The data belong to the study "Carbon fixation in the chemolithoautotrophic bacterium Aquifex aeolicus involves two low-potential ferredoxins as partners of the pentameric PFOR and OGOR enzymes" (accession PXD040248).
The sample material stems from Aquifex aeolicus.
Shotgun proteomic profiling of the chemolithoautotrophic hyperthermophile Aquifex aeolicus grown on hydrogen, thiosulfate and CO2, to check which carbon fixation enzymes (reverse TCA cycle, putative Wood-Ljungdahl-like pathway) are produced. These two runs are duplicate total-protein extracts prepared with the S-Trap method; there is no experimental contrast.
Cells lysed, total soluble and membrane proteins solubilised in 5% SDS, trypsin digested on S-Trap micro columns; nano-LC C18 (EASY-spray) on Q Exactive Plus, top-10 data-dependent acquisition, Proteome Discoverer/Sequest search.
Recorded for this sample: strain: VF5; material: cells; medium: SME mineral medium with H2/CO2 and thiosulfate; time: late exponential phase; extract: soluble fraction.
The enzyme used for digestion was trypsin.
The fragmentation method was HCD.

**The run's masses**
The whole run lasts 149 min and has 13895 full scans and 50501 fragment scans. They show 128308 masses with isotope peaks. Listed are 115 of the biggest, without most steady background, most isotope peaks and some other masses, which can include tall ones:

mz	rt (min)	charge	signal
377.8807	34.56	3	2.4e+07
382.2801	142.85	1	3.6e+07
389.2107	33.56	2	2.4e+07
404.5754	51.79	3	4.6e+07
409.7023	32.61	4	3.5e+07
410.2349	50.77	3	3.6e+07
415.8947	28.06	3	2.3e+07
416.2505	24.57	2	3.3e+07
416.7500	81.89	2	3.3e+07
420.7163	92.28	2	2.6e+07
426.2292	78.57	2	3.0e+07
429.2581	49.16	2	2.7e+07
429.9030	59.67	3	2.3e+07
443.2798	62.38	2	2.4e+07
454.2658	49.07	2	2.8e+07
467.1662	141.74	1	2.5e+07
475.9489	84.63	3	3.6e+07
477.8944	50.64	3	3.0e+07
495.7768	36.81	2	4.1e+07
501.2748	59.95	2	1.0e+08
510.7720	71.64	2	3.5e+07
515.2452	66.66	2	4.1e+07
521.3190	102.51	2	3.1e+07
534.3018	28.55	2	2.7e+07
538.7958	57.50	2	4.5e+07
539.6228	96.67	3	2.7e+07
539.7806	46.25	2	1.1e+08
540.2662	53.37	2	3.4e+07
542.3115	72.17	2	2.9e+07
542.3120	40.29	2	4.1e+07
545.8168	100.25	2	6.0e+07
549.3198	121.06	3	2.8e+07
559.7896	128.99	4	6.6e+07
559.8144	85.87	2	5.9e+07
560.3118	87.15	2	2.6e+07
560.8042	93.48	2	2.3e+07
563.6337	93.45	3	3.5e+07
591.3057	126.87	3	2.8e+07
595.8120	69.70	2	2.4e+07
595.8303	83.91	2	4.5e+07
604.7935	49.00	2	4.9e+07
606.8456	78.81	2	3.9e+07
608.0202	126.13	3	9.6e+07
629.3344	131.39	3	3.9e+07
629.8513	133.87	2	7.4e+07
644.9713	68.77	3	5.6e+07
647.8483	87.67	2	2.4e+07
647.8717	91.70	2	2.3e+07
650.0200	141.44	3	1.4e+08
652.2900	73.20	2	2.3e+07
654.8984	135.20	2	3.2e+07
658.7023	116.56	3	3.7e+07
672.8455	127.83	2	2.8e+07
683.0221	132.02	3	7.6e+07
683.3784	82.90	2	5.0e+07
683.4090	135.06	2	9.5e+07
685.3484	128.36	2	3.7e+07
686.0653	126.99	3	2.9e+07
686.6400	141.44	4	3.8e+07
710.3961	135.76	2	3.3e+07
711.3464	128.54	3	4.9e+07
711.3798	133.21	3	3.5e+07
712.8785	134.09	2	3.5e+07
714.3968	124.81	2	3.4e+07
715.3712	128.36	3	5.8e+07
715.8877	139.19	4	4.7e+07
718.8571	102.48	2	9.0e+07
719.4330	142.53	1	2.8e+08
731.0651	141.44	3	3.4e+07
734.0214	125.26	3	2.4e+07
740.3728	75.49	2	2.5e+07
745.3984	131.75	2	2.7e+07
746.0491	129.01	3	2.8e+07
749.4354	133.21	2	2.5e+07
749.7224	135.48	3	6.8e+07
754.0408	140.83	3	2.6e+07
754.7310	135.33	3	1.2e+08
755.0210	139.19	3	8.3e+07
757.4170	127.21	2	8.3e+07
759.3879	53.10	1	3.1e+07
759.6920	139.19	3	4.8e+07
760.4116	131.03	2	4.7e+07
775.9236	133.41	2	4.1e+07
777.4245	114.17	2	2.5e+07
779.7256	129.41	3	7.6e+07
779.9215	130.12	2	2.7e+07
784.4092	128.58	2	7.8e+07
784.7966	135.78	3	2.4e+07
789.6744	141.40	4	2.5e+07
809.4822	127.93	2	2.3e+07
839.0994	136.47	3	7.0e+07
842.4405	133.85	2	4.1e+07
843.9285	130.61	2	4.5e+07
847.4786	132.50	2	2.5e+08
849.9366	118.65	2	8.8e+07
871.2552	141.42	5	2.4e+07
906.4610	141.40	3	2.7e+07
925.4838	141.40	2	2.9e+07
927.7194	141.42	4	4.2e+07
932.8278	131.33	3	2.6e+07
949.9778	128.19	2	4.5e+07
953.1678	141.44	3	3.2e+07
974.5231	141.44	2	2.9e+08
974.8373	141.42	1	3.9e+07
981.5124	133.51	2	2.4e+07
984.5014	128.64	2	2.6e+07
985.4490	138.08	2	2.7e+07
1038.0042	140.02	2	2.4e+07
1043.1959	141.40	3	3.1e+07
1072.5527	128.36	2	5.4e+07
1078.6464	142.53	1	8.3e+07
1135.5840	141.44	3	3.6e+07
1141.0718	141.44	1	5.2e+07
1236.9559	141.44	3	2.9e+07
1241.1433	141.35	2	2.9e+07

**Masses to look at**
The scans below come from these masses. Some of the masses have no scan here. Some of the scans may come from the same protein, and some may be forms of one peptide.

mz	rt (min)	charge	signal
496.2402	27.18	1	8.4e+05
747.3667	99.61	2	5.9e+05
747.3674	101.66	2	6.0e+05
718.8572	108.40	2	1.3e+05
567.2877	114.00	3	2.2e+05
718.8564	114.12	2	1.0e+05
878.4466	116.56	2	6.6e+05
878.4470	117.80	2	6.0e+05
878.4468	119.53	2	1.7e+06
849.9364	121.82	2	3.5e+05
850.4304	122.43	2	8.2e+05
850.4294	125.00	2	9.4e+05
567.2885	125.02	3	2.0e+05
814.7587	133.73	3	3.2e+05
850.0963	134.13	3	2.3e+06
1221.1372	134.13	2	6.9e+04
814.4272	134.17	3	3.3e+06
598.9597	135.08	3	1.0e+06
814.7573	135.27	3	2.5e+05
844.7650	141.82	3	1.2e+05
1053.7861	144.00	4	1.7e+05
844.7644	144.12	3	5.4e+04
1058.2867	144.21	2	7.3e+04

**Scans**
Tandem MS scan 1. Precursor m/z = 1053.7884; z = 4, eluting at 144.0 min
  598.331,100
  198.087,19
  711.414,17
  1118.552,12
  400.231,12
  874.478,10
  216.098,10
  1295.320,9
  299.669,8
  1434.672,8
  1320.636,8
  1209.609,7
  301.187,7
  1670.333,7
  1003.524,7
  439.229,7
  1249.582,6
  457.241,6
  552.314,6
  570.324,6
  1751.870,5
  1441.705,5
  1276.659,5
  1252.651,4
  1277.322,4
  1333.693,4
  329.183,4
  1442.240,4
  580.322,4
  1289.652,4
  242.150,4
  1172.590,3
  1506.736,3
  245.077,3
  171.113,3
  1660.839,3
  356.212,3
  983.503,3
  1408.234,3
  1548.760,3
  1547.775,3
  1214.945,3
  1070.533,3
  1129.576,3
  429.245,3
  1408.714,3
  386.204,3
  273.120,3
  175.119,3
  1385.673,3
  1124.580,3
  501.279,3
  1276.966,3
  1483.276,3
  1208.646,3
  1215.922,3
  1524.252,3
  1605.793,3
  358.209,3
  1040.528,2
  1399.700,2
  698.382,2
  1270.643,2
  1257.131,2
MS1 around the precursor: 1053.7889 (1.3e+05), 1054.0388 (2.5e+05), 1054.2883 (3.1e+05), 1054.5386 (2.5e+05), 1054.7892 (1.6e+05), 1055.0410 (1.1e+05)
Suggested sequence: GSALGALQELEQNSPGKWVESIKELLNAMDEYIPTPQR
How sure: 99%
Ion assignments: 175.119 y1 +R | 400.231 y3 +PQ | 501.279 y4 +T | 598.331 y5 +P | 299.669 y5++ | 711.414 y6 +I | 356.212 y6++ | 874.478 y7 +Y | 1003.524 y8 +E | 1118.552 y9 +D | 1249.582 y10 +M | 1320.636 y11 +A | 1434.672 y12 +N | 1660.839 y14 +LL | 1214.945 y31+++ | 1252.651 y32+++ +L | 1295.320 y34+++ +GA | 216.098 b3 +GSA | 329.183 b4 +L | 386.204 b5 +G | 457.241 b6 +A | 570.324 b7 +L | 698.382 b8 +Q | 983.503 b19++ | 1276.659 b24++ | 1070.533 b30+++ | 580.322 y5-H2O | 1442.240 y25-H2O++ | 198.087 b3-H2O | 439.229 b6-H2O | 552.314 b7-H2O | 301.187 a4 | 358.209 a5 | 429.245 a6 | 171.113 internal LG | 242.150 internal LQ | 245.077 internal DE

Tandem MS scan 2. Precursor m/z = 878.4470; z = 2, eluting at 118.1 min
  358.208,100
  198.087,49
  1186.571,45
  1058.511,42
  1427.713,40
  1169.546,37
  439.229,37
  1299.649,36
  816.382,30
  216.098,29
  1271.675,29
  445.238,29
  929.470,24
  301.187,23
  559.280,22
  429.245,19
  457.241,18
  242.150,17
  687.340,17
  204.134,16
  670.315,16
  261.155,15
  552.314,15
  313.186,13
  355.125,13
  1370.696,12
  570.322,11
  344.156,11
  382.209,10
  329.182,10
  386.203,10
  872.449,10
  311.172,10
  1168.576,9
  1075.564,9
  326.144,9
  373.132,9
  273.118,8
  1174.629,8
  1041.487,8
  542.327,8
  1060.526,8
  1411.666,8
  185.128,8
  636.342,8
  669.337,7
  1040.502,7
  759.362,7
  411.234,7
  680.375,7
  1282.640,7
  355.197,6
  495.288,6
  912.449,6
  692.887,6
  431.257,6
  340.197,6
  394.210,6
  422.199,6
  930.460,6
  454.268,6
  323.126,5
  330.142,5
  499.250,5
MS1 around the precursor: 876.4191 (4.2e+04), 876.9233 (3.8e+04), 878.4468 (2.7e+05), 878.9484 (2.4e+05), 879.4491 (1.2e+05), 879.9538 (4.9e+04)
Suggested sequence: unidentified

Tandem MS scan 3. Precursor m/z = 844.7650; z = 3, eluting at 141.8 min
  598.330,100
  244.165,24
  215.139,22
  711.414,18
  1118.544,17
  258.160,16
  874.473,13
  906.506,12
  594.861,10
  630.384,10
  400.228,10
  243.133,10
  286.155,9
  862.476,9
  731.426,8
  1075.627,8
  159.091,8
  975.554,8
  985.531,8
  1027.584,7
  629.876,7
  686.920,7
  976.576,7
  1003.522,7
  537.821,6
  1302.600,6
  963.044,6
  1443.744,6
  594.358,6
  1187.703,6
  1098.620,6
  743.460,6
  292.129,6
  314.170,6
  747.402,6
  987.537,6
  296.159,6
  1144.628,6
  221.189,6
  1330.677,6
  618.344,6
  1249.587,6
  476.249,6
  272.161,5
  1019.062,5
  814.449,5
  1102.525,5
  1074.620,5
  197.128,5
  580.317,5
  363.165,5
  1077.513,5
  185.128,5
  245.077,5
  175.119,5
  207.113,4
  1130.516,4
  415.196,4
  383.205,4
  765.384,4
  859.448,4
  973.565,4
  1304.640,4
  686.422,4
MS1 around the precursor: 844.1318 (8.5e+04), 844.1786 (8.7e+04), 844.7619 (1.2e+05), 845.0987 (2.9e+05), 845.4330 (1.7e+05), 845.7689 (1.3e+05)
Against scan 1, this peptide measures about 1679.85 Da lighter. The peaks in common include that scan's y1, y3, y5, y6, y7, y8, y9 and y10.
Suggested sequence: WVESIKELLNAMDEYIPTPQR
How sure: 99%
Ion assignments: 175.119 y1 +R | 400.228 y3 +PQ | 598.330 y5 +PT | 711.414 y6 +I | 874.473 y7 +Y | 1003.522 y8 +E | 1118.544 y9 +D | 1249.587 y10 +M | 286.155 b2 +WV | 415.196 b3 +E | 985.531 b8 | 1098.620 b9 +L | 765.384 b13++ | 383.205 y3-NH3 | 580.317 y5-H2O | 1302.600 y11-H2O | 258.160 a2 | 215.139 internal EL-CO | 243.133 internal EL | 245.077 internal DE | 296.159 internal PTP | 159.091 immonium W

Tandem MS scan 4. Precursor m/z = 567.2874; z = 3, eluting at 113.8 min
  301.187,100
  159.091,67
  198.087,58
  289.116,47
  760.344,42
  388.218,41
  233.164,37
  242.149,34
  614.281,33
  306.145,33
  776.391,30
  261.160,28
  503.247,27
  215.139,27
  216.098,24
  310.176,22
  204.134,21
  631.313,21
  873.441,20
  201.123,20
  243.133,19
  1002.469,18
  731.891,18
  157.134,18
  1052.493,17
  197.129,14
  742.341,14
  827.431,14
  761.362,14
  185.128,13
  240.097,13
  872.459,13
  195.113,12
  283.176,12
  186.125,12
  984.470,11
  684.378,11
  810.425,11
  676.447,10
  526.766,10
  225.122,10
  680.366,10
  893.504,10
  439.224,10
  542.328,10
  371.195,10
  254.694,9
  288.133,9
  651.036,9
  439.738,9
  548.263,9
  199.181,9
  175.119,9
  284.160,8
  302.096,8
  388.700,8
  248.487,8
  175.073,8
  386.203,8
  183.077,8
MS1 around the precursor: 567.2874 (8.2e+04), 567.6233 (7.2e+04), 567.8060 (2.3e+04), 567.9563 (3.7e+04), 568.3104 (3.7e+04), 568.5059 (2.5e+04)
Suggested sequence: GSALGALQELEQN(deam)SPGK
How sure: 99%
Ion assignments: 204.134 y2 +GK | 301.187 y3 +P | 388.218 y4 +S | 503.247 y5 +N(deam) | 631.313 y6 +Q | 760.344 y7 +E | 873.441 y8 +L | 1002.469 y9 +E | 216.098 b3 +GSA | 386.203 b5 +LG | 827.431 b9 | 186.125 y2-H2O | 283.176 y3-H2O | 284.160 y3-NH3 | 371.195 y4-NH3 | 614.281 y6-NH3 | 742.341 y7-H2O | 984.470 y9-H2O | 198.087 b3-H2O | 439.224 b6-H2O | 680.366 b8-H2O | 157.134 internal AL-CO | 185.128 internal AL | 215.139 internal EL-CO | 225.122 internal EL-H2O | 242.149 internal LQ | 243.133 internal EL

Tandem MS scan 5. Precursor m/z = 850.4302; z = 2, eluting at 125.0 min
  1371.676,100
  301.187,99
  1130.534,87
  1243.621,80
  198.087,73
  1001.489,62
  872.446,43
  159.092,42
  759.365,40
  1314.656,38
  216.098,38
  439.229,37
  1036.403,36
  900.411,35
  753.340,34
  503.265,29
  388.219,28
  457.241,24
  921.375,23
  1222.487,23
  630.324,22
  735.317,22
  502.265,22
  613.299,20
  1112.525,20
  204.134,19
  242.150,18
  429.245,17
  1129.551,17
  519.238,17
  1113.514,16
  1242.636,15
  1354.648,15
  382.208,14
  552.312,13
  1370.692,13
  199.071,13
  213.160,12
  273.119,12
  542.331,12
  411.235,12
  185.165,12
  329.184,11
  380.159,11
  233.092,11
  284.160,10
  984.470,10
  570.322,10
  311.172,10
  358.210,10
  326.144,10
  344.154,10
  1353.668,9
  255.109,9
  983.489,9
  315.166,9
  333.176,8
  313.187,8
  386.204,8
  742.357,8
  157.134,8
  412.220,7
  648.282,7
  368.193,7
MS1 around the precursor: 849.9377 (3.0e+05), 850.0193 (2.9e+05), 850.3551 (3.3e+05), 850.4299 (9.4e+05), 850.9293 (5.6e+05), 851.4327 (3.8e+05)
The same neutral mass as scan 4, in a different charge state, but 11 min later. A modification may sit on another residue here, which would move the fragments between the two sites. The peaks in common include that scan's b3, b5, y2, y3 and y4.
Suggested sequence: GSALGALQ(deam)ELEQNSPGK
How sure: 99%
Ion assignments: 204.134 y2 +GK | 301.187 y3 +P | 388.219 y4 +S | 502.265 y5 +N | 630.324 y6 +Q | 759.365 y7 +E | 872.446 y8 +L | 1001.489 y9 +E | 1130.534 y10 +Q(deam) | 1243.621 y11 +L | 1314.656 y12 +A | 1371.676 y13 +G | 216.098 b3 +GSA | 329.184 b4 +L | 386.204 b5 +G | 457.241 b6 +A | 570.322 b7 +L | 284.160 y3-NH3 | 613.299 y6-NH3 | 983.489 y9-H2O | 984.470 y9-NH3 | 1112.525 y10-H2O | 1113.514 y10-NH3 | 1353.668 y13-H2O | 1354.648 y13-NH3 | 198.087 b3-H2O | 311.172 b4-H2O | 368.193 b5-H2O | 439.229 b6-H2O | 552.312 b7-H2O | 358.210 a5 | 429.245 a6 | 542.331 a7 | 242.150 internal ALG | 313.187 internal ALGA

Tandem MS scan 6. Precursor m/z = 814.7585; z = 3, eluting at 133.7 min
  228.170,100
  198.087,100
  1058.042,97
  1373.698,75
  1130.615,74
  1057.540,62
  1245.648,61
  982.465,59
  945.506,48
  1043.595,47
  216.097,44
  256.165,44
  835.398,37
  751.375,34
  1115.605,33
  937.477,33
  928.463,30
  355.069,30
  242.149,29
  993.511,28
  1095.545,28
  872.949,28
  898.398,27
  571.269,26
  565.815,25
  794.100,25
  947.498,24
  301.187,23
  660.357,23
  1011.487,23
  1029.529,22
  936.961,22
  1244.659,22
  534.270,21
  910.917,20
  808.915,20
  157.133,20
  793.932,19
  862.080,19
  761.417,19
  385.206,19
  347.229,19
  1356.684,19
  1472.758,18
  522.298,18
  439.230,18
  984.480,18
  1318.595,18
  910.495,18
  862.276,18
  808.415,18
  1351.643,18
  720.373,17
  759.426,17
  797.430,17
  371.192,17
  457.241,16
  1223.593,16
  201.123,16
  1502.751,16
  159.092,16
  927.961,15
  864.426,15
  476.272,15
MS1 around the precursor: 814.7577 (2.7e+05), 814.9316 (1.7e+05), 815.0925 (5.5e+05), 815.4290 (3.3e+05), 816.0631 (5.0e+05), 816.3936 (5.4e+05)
Compared with scan 5, this peptide measures about 742.41 Da heavier. Shared peaks include scan 5's b3 and b6. Moved by the same mass: scan 5's y3 to 1043.595 (y9 here), y4 to 1130.615 (y10 here).
Suggested sequence: GSALGALQELEQN(deam)SPGKWVESIK
How sure: 95%
Ion assignments: 347.229 y3 +SIK | 476.272 y4 +E | 761.417 y6 +WV | 1043.595 y9 +PGK | 522.298 y9++ | 1130.615 y10 +S | 565.815 y10++ | 1245.648 y11 +N(deam) | 1373.698 y12 +Q | 1502.751 y13 +E | 808.415 y14++ +L | 872.949 y15++ +E | 936.961 y16++ +Q | 993.511 y17++ +L | 1057.540 y19++ +GA | 216.097 b3 +GSA | 457.241 b6 +LGA | 1356.684 y12-NH3 | 864.426 y15-NH3++ | 927.961 y16-H2O++ | 928.463 y16-NH3++ | 198.087 b3-H2O | 439.230 b6-H2O | 201.123 internal SI | 242.149 internal LQ | 371.192 internal LQE | 159.092 immonium W | 808.915 y14++ M+1 | 1058.042 y19++ M+1

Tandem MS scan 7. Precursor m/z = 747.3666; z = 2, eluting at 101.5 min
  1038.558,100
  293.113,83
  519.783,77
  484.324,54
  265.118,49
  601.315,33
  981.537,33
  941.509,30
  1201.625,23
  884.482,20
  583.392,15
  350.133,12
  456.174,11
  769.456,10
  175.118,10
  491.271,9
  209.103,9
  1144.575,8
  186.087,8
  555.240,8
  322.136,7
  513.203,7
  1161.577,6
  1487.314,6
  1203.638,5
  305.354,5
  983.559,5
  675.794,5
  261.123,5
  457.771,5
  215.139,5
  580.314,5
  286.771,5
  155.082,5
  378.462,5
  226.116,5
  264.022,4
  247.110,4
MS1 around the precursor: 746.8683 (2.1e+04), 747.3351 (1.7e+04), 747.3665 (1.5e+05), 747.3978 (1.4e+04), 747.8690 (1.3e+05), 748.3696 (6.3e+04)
Suggested sequence: YEYPGDE(cam)VPVIR
How sure: 70%
Runners-up: something unlisted 30%
Ion assignments: 175.118 y1 +R | 484.324 y4 +PVI | 583.392 y5 +V | 769.456 y6 +E(cam) | 884.482 y7 +D | 941.509 y8 +G | 1038.558 y9 +P | 519.783 y9++ | 1201.625 y10 +Y | 601.315 y10++ | 293.113 b2 +YE | 456.174 b3 +Y | 265.118 a2 | 155.082 internal PG | 261.123 internal YP | 555.240 internal PGDE(cam)V

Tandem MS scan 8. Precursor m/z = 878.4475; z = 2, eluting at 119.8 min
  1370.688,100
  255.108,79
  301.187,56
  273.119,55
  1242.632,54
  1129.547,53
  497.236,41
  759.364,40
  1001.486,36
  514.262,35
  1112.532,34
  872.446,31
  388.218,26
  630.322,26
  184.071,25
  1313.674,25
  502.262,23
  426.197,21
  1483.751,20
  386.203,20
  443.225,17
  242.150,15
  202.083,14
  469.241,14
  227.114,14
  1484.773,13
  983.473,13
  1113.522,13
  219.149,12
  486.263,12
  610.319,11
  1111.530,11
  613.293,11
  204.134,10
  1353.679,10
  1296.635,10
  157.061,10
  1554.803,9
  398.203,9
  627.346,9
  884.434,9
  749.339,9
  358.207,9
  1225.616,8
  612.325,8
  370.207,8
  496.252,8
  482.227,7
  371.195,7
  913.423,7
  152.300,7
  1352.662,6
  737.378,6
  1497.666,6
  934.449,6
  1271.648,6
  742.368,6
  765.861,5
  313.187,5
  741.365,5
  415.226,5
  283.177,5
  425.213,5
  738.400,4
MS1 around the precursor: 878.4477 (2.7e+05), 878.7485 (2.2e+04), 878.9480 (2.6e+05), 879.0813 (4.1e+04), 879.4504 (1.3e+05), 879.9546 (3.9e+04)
Suggested sequence: (cam)-GSALGALQELEQNSPGK
How sure: 30%
Runners-up: something unlisted 70%
Ion assignments: 204.134 y2 +GK | 301.187 y3 +P | 388.218 y4 +S | 502.262 y5 +N | 630.322 y6 +Q | 759.364 y7 +E | 872.446 y8 +L | 1001.486 y9 +E | 1129.547 y10 +Q | 1242.632 y11 +L | 1313.674 y12 +A | 1370.688 y13 +G | 1554.803 y15 +AL | 202.083 b2 +(cam)-GS | 273.119 b3 +A | 386.203 b4 +L | 443.225 b5 +G | 514.262 b6 +A | 627.346 b7 +L | 283.177 y3-H2O | 370.207 y4-H2O | 371.195 y4-NH3 | 613.293 y6-NH3 | 983.473 y9-H2O | 1111.530 y10-H2O | 1225.616 y11-NH3 | 1296.635 y12-NH3 | 184.071 b2-H2O | 255.108 b3-H2O | 425.213 b5-H2O | 496.252 b6-H2O | 358.207 a4 | 486.263 a6 | 242.150 internal LQ | 313.187 internal ALQ

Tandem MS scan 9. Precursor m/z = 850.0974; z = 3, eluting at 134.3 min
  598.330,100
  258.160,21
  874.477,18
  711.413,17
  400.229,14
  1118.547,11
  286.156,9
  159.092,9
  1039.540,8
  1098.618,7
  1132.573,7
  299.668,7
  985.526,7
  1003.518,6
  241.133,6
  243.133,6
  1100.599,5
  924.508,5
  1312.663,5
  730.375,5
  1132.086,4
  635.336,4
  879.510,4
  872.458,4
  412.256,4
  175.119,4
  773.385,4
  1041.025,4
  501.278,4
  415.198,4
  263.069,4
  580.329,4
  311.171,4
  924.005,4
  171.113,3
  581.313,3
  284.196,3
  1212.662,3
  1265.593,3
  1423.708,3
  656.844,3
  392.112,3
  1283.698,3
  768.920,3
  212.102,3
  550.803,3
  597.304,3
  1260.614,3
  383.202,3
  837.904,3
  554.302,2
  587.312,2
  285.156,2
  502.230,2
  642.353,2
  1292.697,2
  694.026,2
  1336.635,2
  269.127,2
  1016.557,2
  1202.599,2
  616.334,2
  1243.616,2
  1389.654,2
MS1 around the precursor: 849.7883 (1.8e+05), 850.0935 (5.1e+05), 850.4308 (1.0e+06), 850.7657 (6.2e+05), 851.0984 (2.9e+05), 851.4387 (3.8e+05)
Relative to scan 3, this peptide measures about 16.00 Da heavier. The peaks in common include that scan's b9, y1, y3, y5, y6, y7, y8 and y9. Shifted by that mass, divided by the ion's charge: that scan's b13++ to 773.385, y10 to 1265.593.
Suggested sequence: WVESIKELLNAM(ox)DEYIPTPQR
How sure: 99%
Ion assignments: 175.119 y1 +R | 400.229 y3 +PQ | 501.278 y4 +T | 598.330 y5 +P | 299.668 y5++ | 711.413 y6 +I | 874.477 y7 +Y | 1003.518 y8 +E | 1118.547 y9 +D | 1265.593 y10 +M(ox) | 286.156 b2 +WV | 415.198 b3 +E | 502.230 b4 +S | 872.458 b7 +IKE | 985.526 b8 +L | 1098.618 b9 +L | 1212.662 b10 +N | 1283.698 b11 +A | 642.353 b11++ | 773.385 b13++ +M(ox)D | 837.904 b14++ +E | 383.202 y3-NH3 | 597.304 b5-H2O | 258.160 a2 | 243.133 internal EL | 263.069 internal M(ox)D | 392.112 internal M(ox)DE | 412.256 internal LLNA | 159.092 immonium W

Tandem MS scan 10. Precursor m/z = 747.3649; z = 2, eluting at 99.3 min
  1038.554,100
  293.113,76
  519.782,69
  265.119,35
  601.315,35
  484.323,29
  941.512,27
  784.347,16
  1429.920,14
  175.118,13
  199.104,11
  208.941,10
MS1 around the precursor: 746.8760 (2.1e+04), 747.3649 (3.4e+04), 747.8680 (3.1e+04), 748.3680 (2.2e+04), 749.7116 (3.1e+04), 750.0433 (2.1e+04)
Suggested sequence: YEYPGD(cam)EVPVIR
How sure: 25%
Runners-up: YEYPGDE(cam)VPVIR 15%; something unlisted 60%
Ion assignments for the leading candidate: 175.118 y1 +R | 484.323 y4 +PVI | 941.512 y8 | 1038.554 y9 +P | 519.782 y9++ | 601.315 y10++ +Y | 293.113 b2 +YE | 265.119 a2

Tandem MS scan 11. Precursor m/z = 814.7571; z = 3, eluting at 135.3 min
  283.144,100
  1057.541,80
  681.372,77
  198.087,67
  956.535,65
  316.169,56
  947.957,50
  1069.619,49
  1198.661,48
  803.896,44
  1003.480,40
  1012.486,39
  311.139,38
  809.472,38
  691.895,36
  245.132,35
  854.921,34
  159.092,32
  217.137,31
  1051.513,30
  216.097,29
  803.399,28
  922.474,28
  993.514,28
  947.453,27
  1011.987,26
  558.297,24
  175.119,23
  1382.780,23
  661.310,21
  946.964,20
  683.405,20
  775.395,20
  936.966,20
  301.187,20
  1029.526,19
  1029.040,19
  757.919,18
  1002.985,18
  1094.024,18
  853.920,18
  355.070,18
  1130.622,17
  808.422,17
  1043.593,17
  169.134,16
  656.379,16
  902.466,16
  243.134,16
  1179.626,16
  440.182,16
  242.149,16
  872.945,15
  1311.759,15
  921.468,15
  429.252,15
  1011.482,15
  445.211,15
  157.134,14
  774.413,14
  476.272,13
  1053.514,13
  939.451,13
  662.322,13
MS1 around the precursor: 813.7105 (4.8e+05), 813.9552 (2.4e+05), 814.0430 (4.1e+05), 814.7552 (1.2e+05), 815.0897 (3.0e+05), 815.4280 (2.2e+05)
Same precursor as scan 6, but 2 min later. Recurring here: scan 6's y4, y9, y10, y14++, y15++, y16++, y17++ and y19++.
Suggested sequence: GSALGALQELEQN(deam)SPGKWVESIK
How sure: 70%
Runners-up: GSALGALQELEQ(deam)NSPGKWVESIK 15%; something unlisted 15%
Ion assignments for the leading candidate: 476.272 y4 | 1043.593 y9 | 1130.622 y10 +S | 808.422 y14++ | 872.945 y15++ +E | 936.966 y16++ +Q | 993.514 y17++ +L | 1029.040 y18++ +A | 1057.541 y19++ +G | 216.097 b3 +GSA | 198.087 b3-H2O | 159.092 immonium W

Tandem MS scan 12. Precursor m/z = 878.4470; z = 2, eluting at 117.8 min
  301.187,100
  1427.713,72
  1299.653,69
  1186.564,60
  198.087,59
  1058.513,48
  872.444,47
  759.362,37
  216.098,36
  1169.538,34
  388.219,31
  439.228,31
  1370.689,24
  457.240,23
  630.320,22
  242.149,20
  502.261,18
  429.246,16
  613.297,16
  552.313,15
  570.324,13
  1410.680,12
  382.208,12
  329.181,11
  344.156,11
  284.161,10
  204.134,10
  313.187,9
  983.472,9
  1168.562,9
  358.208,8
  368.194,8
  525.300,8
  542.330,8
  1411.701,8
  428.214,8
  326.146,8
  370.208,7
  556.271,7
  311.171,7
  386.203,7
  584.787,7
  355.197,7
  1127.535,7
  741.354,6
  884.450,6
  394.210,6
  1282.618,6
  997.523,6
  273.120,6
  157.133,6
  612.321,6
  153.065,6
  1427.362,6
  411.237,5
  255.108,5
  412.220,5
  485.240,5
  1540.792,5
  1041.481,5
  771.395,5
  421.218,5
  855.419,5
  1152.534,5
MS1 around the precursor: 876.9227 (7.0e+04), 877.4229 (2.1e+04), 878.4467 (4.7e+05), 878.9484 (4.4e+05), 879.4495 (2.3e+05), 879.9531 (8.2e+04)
Against scan 5, this peptide measures about 56.03 Da heavier. Recurring here: scan 5's b7, y2, y3, y4, y5, y6, y7 and y8. Shifted by that mass: scan 5's y10 to 1186.564, y11 to 1299.653, y12 to 1370.689, y13 to 1427.713.
Suggested sequence: GSALGALQE(cam)LEQNSPGK
How sure: 90%
Ion assignments: 204.134 y2 +GK | 301.187 y3 +P | 388.219 y4 +S | 502.261 y5 +N | 630.320 y6 +Q | 759.362 y7 +E | 872.444 y8 +L | 1058.513 y9 +E(cam) | 1186.564 y10 +Q | 1299.653 y11 +L | 1370.689 y12 +A | 1427.713 y13 +G | 1540.792 y14 +L | 216.098 b3 +GSA | 329.181 b4 +L | 386.203 b5 +G | 457.240 b6 +A | 570.324 b7 +L | 884.450 b9 +QE(cam) | 997.523 b10 +L | 284.161 y3-NH3 | 370.208 y4-H2O | 485.240 y5-NH3 | 613.297 y6-NH3 | 741.354 y7-H2O | 855.419 y8-NH3 | 428.214 y8-NH3++ | 1041.481 y9-NH3 | 1168.562 y10-H2O | 1169.538 y10-NH3 | 584.787 y10-H2O++ | 1282.618 y11-NH3 | 1410.680 y13-NH3 | 198.087 b3-H2O | 311.171 b4-H2O | 368.194 b5-H2O | 439.228 b6-H2O | 552.313 b7-H2O | 358.208 a5 | 429.246 a6 | 542.330 a7 | 242.149 internal LQ | 313.187 internal ALQ

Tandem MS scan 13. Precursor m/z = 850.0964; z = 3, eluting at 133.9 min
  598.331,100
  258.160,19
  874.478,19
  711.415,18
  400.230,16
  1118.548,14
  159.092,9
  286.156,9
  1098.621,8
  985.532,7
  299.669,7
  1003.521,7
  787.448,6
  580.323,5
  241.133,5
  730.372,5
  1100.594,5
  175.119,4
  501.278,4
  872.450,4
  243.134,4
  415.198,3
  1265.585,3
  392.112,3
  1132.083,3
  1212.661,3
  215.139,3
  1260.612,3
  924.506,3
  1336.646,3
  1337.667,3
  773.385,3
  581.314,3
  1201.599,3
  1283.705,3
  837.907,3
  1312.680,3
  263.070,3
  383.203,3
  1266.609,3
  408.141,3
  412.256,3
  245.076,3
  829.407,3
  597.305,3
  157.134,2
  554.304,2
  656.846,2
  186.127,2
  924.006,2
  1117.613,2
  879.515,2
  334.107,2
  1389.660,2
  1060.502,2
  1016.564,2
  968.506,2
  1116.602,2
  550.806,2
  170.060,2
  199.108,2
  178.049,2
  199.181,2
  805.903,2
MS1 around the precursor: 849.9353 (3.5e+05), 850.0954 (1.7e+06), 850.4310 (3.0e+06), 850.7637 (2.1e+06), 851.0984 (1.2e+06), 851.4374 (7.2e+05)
The same precursor as scan 9 and at about the same time. Recurring here: scan 9's y4, y5, y5++, y6, y7, y8, y9 and y10.
Suggested sequence: WVESIKELLNAM(ox)DEYIPTPQR
How sure: 99%
Ion assignments: 175.119 y1 +R | 400.230 y3 +PQ | 501.278 y4 +T | 598.331 y5 +P | 299.669 y5++ | 711.415 y6 +I | 874.478 y7 +Y | 1003.521 y8 +E | 1118.548 y9 +D | 1265.585 y10 +M(ox) | 286.156 b2 +WV | 415.198 b3 +E | 872.450 b7 | 985.532 b8 +L | 1098.621 b9 +L | 1212.661 b10 +N | 1283.705 b11 +A | 773.385 b13++ +M(ox)D | 837.907 b14++ +E | 383.203 y3-NH3 | 580.323 y5-H2O | 597.305 b5-H2O | 968.506 b8-NH3 | 258.160 a2 | 199.108 internal PT | 215.139 internal EL-CO | 243.134 internal EL | 245.076 internal DE | 263.070 internal M(ox)D | 334.107 internal AM(ox)D | 392.112 internal M(ox)DE | 408.141 internal DEY | 412.256 internal LLNA | 159.092 immonium W

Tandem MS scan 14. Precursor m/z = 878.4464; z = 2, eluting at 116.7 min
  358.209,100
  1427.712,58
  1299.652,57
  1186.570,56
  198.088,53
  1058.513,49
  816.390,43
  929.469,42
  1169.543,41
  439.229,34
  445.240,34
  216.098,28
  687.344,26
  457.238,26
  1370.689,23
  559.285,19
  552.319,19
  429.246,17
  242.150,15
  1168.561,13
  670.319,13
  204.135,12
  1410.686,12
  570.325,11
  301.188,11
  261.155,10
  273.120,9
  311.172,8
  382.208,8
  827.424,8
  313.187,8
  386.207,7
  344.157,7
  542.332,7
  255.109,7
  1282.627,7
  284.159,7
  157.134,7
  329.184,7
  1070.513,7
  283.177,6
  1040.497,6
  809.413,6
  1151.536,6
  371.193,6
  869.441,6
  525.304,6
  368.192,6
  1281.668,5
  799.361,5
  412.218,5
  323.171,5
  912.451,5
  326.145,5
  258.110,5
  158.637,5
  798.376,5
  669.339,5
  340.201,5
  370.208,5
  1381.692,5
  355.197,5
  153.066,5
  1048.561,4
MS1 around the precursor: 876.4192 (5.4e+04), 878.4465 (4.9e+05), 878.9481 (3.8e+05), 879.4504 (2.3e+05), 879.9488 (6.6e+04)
Suggested sequence: no peptide assigned

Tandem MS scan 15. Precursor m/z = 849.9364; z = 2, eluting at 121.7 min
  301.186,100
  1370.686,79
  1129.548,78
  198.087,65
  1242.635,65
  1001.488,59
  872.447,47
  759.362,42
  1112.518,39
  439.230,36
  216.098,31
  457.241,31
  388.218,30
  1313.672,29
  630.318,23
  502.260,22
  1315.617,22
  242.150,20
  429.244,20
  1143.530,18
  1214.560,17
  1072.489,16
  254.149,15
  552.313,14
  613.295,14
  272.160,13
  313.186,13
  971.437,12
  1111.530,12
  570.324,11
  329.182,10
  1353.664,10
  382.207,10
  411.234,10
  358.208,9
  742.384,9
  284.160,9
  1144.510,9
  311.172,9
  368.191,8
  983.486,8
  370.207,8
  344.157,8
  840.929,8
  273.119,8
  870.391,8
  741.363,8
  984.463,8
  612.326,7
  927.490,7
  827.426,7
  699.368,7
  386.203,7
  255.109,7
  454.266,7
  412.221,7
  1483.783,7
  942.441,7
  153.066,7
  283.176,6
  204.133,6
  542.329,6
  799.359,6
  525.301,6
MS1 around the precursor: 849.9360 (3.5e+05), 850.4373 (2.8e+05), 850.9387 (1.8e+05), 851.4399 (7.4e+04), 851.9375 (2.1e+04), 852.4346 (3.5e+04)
Against scan 12, this peptide measures about 57.02 Da lighter. Recurring here: scan 12's b7, y2, y3, y4, y5, y6, y7 and y8. Shifted by that mass: that scan's b9 to 827.426, y9 to 1001.488, y10 to 1129.548, y11 to 1242.635, y12 to 1313.672.
Suggested sequence: GSALGALQELEQNSPGK
How sure: 99%
Ion assignments: 204.133 y2 +GK | 301.186 y3 +P | 388.218 y4 +S | 502.260 y5 +N | 630.318 y6 +Q | 759.362 y7 +E | 872.447 y8 +L | 1001.488 y9 +E | 1129.548 y10 +Q | 1242.635 y11 +L | 1313.672 y12 +A | 1370.686 y13 +G | 1483.783 y14 +L | 742.384 y14++ | 216.098 b3 +GSA | 329.182 b4 +L | 386.203 b5 +G | 457.241 b6 +A | 570.324 b7 +L | 827.426 b9 +QE | 283.176 y3-H2O | 284.160 y3-NH3 | 370.207 y4-H2O | 613.295 y6-NH3 | 983.486 y9-H2O | 984.463 y9-NH3 | 1111.530 y10-H2O | 1112.518 y10-NH3 | 1353.664 y13-NH3 | 198.087 b3-H2O | 311.172 b4-H2O | 368.191 b5-H2O | 439.230 b6-H2O | 552.313 b7-H2O | 358.208 a5 | 429.244 a6 | 542.329 a7 | 840.929 precursor-H2O++ | 242.150 internal LQ | 254.149 internal SAL-H2O | 272.160 internal SAL | 313.186 internal ALQ

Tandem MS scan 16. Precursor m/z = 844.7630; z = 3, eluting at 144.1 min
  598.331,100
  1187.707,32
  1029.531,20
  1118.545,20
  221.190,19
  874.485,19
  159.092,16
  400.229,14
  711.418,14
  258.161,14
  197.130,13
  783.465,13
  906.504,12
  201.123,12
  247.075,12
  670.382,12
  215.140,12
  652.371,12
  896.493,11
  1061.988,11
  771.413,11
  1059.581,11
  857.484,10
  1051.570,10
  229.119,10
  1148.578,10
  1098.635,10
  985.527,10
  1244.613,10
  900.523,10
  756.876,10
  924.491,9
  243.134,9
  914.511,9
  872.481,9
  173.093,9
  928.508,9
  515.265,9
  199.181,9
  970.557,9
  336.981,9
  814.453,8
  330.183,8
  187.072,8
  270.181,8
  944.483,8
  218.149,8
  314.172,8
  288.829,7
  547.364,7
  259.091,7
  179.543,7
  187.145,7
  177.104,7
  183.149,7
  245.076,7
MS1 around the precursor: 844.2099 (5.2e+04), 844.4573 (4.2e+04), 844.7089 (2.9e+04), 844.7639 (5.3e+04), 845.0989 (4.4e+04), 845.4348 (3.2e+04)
The same precursor as scan 3, but 2 min later. Recurring here: scan 3's b8, b9, y3, y5, y6, y7 and y9.
Suggested sequence: WVESIKELLNAMDEYIPTPQR
How sure: 90%
Ion assignments: 400.229 y3 +PQR | 598.331 y5 +PT | 711.418 y6 +I | 874.485 y7 +Y | 1118.545 y9 +DE | 985.527 b8 | 1098.635 b9 +L | 756.876 b13-NH3++ | 258.161 a2 | 159.092 immonium W

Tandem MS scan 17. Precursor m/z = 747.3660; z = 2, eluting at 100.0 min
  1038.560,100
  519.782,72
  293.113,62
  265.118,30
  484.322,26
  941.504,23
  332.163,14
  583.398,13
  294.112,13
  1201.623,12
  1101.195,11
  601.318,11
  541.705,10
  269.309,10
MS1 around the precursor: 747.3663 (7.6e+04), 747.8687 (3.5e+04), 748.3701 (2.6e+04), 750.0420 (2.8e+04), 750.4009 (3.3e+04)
Suggested sequence: YEYPGD(cam)EVPVIR
How sure: 25%
Runners-up: YEYPGDE(cam)VPVIR 15%; something unlisted 60%
Ion assignments for the leading candidate: 484.322 y4 | 583.398 y5 +V | 941.504 y8 +GD(cam)E | 1038.560 y9 +P | 519.782 y9++ | 1201.623 y10 +Y | 601.318 y10++ | 293.113 b2 +YE | 265.118 a2

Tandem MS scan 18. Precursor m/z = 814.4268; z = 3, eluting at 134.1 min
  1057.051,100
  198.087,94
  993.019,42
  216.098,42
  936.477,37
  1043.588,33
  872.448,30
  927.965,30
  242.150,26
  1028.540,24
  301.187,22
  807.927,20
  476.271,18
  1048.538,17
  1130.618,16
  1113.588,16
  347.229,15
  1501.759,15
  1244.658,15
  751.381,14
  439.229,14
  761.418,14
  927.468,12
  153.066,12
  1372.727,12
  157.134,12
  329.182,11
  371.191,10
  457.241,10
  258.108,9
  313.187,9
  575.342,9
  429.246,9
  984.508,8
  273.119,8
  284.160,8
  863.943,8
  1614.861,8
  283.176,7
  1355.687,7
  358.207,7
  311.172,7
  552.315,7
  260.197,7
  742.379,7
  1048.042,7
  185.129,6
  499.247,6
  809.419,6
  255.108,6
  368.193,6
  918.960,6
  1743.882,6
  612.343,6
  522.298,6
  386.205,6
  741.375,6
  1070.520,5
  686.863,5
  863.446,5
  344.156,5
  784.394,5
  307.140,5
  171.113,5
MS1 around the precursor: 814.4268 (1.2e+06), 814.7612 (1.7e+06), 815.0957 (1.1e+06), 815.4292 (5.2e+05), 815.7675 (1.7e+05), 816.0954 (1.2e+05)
Compared with scan 6, this peptide measures about 1.00 Da lighter. The peaks in common include scan 6's b3, b6, y3, y4, y6, y9, y9++ and y10. Moved by the same mass, divided by the ion's charge: that scan's y11 to 1244.658, y12 to 1372.727, y13 to 1501.759, y14++ to 807.927, y15++ to 872.448.
Suggested sequence: GSALGALQELEQNSPGKWVESIK
How sure: 99%
Ion assignments: 260.197 y2 +IK | 347.229 y3 +S | 476.271 y4 +E | 575.342 y5 +V | 761.418 y6 +W | 1043.588 y9 +PGK | 522.298 y9++ | 1130.618 y10 +S | 1244.658 y11 +N | 1372.727 y12 +Q | 686.863 y12++ | 1501.759 y13 +E | 751.381 y13++ | 1614.861 y14 +L | 807.927 y14++ | 1743.882 y15 +E | 872.448 y15++ | 936.477 y16++ +Q | 993.019 y17++ +L | 1028.540 y18++ +A | 1057.051 y19++ +G | 1113.588 y20++ +L | 216.098 b3 +GSA | 329.182 b4 +L | 386.205 b5 +G | 457.241 b6 +A | 1355.687 y12-NH3 | 742.379 y13-H2O++ | 863.446 y15-H2O++ | 863.943 y15-NH3++ | 927.468 y16-H2O++ | 927.965 y16-NH3++ | 984.508 y17-NH3++ | 1048.538 y19-NH3++ | 198.087 b3-H2O | 311.172 b4-H2O | 368.193 b5-H2O | 439.229 b6-H2O | 552.315 b7-H2O | 809.419 b9-H2O | 301.187 a4 | 358.207 a5 | 429.246 a6 | 157.134 internal AL-CO | 171.113 internal LG | 185.129 internal AL | 242.150 internal LQ | 258.108 internal QE | 283.176 internal PGK | 313.187 internal ALQ | 371.191 internal LQE

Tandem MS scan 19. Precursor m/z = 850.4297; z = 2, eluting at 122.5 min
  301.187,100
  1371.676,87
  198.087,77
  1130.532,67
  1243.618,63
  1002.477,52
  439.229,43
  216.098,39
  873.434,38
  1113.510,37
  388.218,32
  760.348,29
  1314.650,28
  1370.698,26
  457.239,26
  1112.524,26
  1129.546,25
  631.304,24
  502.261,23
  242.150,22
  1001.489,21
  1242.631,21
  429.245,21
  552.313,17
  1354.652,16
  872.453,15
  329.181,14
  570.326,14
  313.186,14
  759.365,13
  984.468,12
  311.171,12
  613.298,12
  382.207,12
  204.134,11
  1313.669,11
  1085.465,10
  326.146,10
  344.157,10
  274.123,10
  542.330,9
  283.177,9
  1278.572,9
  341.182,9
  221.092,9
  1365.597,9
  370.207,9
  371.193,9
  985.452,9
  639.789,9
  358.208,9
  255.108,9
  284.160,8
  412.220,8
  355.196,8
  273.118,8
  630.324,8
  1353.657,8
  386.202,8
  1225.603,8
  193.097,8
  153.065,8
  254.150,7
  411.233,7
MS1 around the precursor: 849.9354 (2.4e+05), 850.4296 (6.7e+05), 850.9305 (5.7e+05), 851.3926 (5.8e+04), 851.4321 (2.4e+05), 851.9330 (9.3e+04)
The same precursor as scan 5, but 2 min earlier. A modification may sit on another residue here, which would move the fragments between the two sites. The peaks in common include scan 5's y2, y3, y4, y5, y10, y11, y12 and y13.
Suggested sequence: GSALGALQELEQ(deam)NSPGK
How sure: 90%
Runners-up: GSALGALQELEQN(deam)SPGK 10%
Ion assignments for the leading candidate: 204.134 y2 +GK | 301.187 y3 +P | 388.218 y4 +S | 502.261 y5 +N | 631.304 y6 +Q(deam) | 760.348 y7 +E | 873.434 y8 +L | 1002.477 y9 +E | 1130.532 y10 +Q | 1243.618 y11 +L | 1314.650 y12 +A | 1371.676 y13 +G | 216.098 b3 +GSA | 329.181 b4 +L | 386.202 b5 +G | 457.239 b6 +A | 570.326 b7 +L | 283.177 y3-H2O | 284.160 y3-NH3 | 370.207 y4-H2O | 371.193 y4-NH3 | 613.298 y6-H2O | 984.468 y9-H2O | 985.452 y9-NH3 | 1112.524 y10-H2O | 1113.510 y10-NH3 | 1225.603 y11-H2O | 1353.657 y13-H2O | 1354.652 y13-NH3 | 198.087 b3-H2O | 311.171 b4-H2O | 439.229 b6-H2O | 552.313 b7-H2O | 358.208 a5 | 429.245 a6 | 542.330 a7 | 242.150 internal LQ | 313.186 internal ALQ

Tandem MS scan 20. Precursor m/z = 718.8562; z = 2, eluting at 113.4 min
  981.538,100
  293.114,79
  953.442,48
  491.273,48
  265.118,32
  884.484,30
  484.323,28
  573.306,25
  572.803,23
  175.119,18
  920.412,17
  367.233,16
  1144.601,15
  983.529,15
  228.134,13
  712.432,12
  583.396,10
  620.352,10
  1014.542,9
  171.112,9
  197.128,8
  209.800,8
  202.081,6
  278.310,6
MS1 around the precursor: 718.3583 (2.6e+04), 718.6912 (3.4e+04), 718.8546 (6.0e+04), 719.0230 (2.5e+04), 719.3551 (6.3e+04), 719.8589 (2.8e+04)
Suggested sequence: YEYPGDEVPVIR
How sure: 99%
Ion assignments: 175.119 y1 +R | 484.323 y4 +PVI | 583.396 y5 +V | 712.432 y6 +E | 884.484 y8 +GD | 981.538 y9 +P | 491.273 y9++ | 1144.601 y10 +Y | 572.803 y10++ | 293.114 b2 +YE | 265.118 a2 | 197.128 internal VP | 573.306 y10++ M+1

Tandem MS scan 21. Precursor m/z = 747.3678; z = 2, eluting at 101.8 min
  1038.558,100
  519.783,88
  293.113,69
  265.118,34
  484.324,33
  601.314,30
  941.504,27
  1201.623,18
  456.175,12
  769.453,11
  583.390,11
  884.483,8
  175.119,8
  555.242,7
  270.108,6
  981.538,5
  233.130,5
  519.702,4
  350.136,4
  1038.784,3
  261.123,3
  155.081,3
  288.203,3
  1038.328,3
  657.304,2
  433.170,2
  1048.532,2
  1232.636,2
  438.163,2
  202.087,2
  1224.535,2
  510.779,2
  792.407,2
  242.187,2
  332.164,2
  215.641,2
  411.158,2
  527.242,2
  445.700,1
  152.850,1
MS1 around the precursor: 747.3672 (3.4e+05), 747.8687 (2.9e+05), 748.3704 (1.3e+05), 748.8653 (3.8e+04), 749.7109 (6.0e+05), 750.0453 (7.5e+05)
Relative to scan 20, the neutral mass is about 57.02 Da heavier. The peaks in common include that scan's b2, y1, y4 and y5. Moved by the same mass, divided by the ion's charge: that scan's y6 to 769.453, y8 to 941.504, y9 to 1038.558, y9++ to 519.783, y10 to 1201.623.
Suggested sequence: YEYPGDE(cam)VPVIR
How sure: 70%
Runners-up: something unlisted 30%
Ion assignments: 175.119 y1 +R | 288.203 y2 +I | 484.324 y4 +PV | 583.390 y5 +V | 769.453 y6 +E(cam) | 884.483 y7 +D | 941.504 y8 +G | 1038.558 y9 +P | 519.783 y9++ | 1201.623 y10 +Y | 601.314 y10++ | 293.113 b2 +YE | 456.175 b3 +Y | 510.779 y9-H2O++ | 438.163 b3-H2O | 265.118 a2 | 155.081 internal PG | 233.130 internal YP-CO | 261.123 internal YP | 270.108 internal PGD | 433.170 internal YPGD | 555.242 internal PGDE(cam)V

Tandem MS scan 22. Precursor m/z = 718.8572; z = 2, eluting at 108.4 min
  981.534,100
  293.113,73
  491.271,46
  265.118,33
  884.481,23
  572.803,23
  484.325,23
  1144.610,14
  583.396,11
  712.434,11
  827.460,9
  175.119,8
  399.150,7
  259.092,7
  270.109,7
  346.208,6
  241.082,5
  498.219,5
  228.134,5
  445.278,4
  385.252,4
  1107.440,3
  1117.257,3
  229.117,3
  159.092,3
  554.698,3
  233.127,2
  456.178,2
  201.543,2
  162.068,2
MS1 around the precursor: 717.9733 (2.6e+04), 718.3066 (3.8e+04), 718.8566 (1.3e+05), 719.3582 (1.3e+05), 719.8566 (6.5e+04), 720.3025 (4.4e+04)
Same precursor as scan 20, but 5 min earlier. Shared peaks include scan 20's y4, y5, y6, y8, y9, y9++, y10 and y10++.
Suggested sequence: YEYPGDEVPVIR
How sure: 99%
Ion assignments: 175.119 y1 +R | 484.325 y4 +PVI | 583.396 y5 +V | 712.434 y6 +E | 827.460 y7 +D | 884.481 y8 +G | 981.534 y9 +P | 491.271 y9++ | 1144.610 y10 +Y | 572.803 y10++ | 293.113 b2 +YE | 456.178 b3 +Y | 265.118 a2 | 229.117 internal EV | 270.109 internal PGD | 399.150 internal PGDE | 498.219 internal PGDEV

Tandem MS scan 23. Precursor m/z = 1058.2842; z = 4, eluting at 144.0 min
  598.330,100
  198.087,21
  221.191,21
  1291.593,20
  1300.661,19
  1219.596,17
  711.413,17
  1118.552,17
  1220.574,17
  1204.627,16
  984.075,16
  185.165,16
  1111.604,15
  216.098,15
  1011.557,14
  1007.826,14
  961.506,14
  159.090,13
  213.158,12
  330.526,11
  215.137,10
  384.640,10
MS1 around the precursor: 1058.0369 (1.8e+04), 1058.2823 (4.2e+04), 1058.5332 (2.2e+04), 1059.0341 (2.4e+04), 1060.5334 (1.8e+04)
Suggested sequence: GSALGALQELEQN(deam)SPGKWVESIKELLNAM(ox)DEYIPTPQR picked at isotope +1
How sure: 20%
Runners-up: GSALGALQELEQNSPGKWVESIKELLN(deam)AM(ox)DEYIPTPQR picked at isotope +1 20%; GSALGALQELEQNSPGKWVESIKELLNAM(ox)DEYIPTPQR picked at isotope +2 10%; GSALGALQ(deam)ELEQNSPGKWVESIKELLNAM(ox)DEYIPTPQR picked at isotope +1 5%; something unlisted 45%
Ion assignments for the leading candidate: 598.330 y5 | 711.413 y6 +I | 1118.552 y9 +DEY | 216.098 b3 +GSA | 198.087 b3-H2O | 159.090 immonium W

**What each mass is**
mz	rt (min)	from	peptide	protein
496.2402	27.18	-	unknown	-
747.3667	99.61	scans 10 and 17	YEYPGD(cam)EVPVIR (only a guess)	tufA, if the peptide is right
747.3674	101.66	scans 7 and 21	YEYPGDE(cam)VPVIR (uncertain)	tufA, if the peptide is right
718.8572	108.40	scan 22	YEYPGDEVPVIR	tufA
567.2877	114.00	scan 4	GSALGALQELEQN(deam)SPGK	tufA
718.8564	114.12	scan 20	YEYPGDEVPVIR	tufA
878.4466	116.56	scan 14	unknown	-
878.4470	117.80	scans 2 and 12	GSALGALQE(cam)LEQNSPGK	tufA
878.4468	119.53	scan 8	(cam)-GSALGALQELEQNSPGK (only a guess)	tufA, if the peptide is right
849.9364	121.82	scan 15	GSALGALQELEQNSPGK	tufA
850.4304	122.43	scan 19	GSALGALQELEQ(deam)NSPGK (site uncertain)	tufA
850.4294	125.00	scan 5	GSALGALQ(deam)ELEQNSPGK	tufA
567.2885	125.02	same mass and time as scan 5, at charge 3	GSALGALQ(deam)ELEQNSPGK	tufA
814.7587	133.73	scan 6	GSALGALQELEQN(deam)SPGKWVESIK	tufA
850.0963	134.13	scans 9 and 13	WVESIKELLNAM(ox)DEYIPTPQR	tufA
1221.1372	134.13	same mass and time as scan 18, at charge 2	GSALGALQELEQNSPGKWVESIK	tufA
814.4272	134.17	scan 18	GSALGALQELEQNSPGKWVESIK	tufA
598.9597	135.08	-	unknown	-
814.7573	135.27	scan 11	GSALGALQELEQN(deam)SPGKWVESIK (site uncertain)	tufA
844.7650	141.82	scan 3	WVESIKELLNAMDEYIPTPQR	tufA
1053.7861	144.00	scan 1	GSALGALQELEQNSPGKWVESIKELLNAMDEYIPTPQR	tufA
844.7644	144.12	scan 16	WVESIKELLNAMDEYIPTPQR	tufA
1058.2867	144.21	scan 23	GSALGALQELEQN(deam)SPGKWVESIKELLNAM(ox)DEYIPTPQR picked at isotope +1 (only a guess)	tufA, if the peptide is right

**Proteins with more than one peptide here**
- Scans 1, 3, 4, 5, 6, 9, 11, 12, 13, 15, 16, 18, 19, 20 and 22: 5 peptides of Elongation factor Tu (tufA, O66429). These scans cover residues 165-214 of its 405 residues. Scans 7, 8, 10, 17, 21 and 23 may belong here too.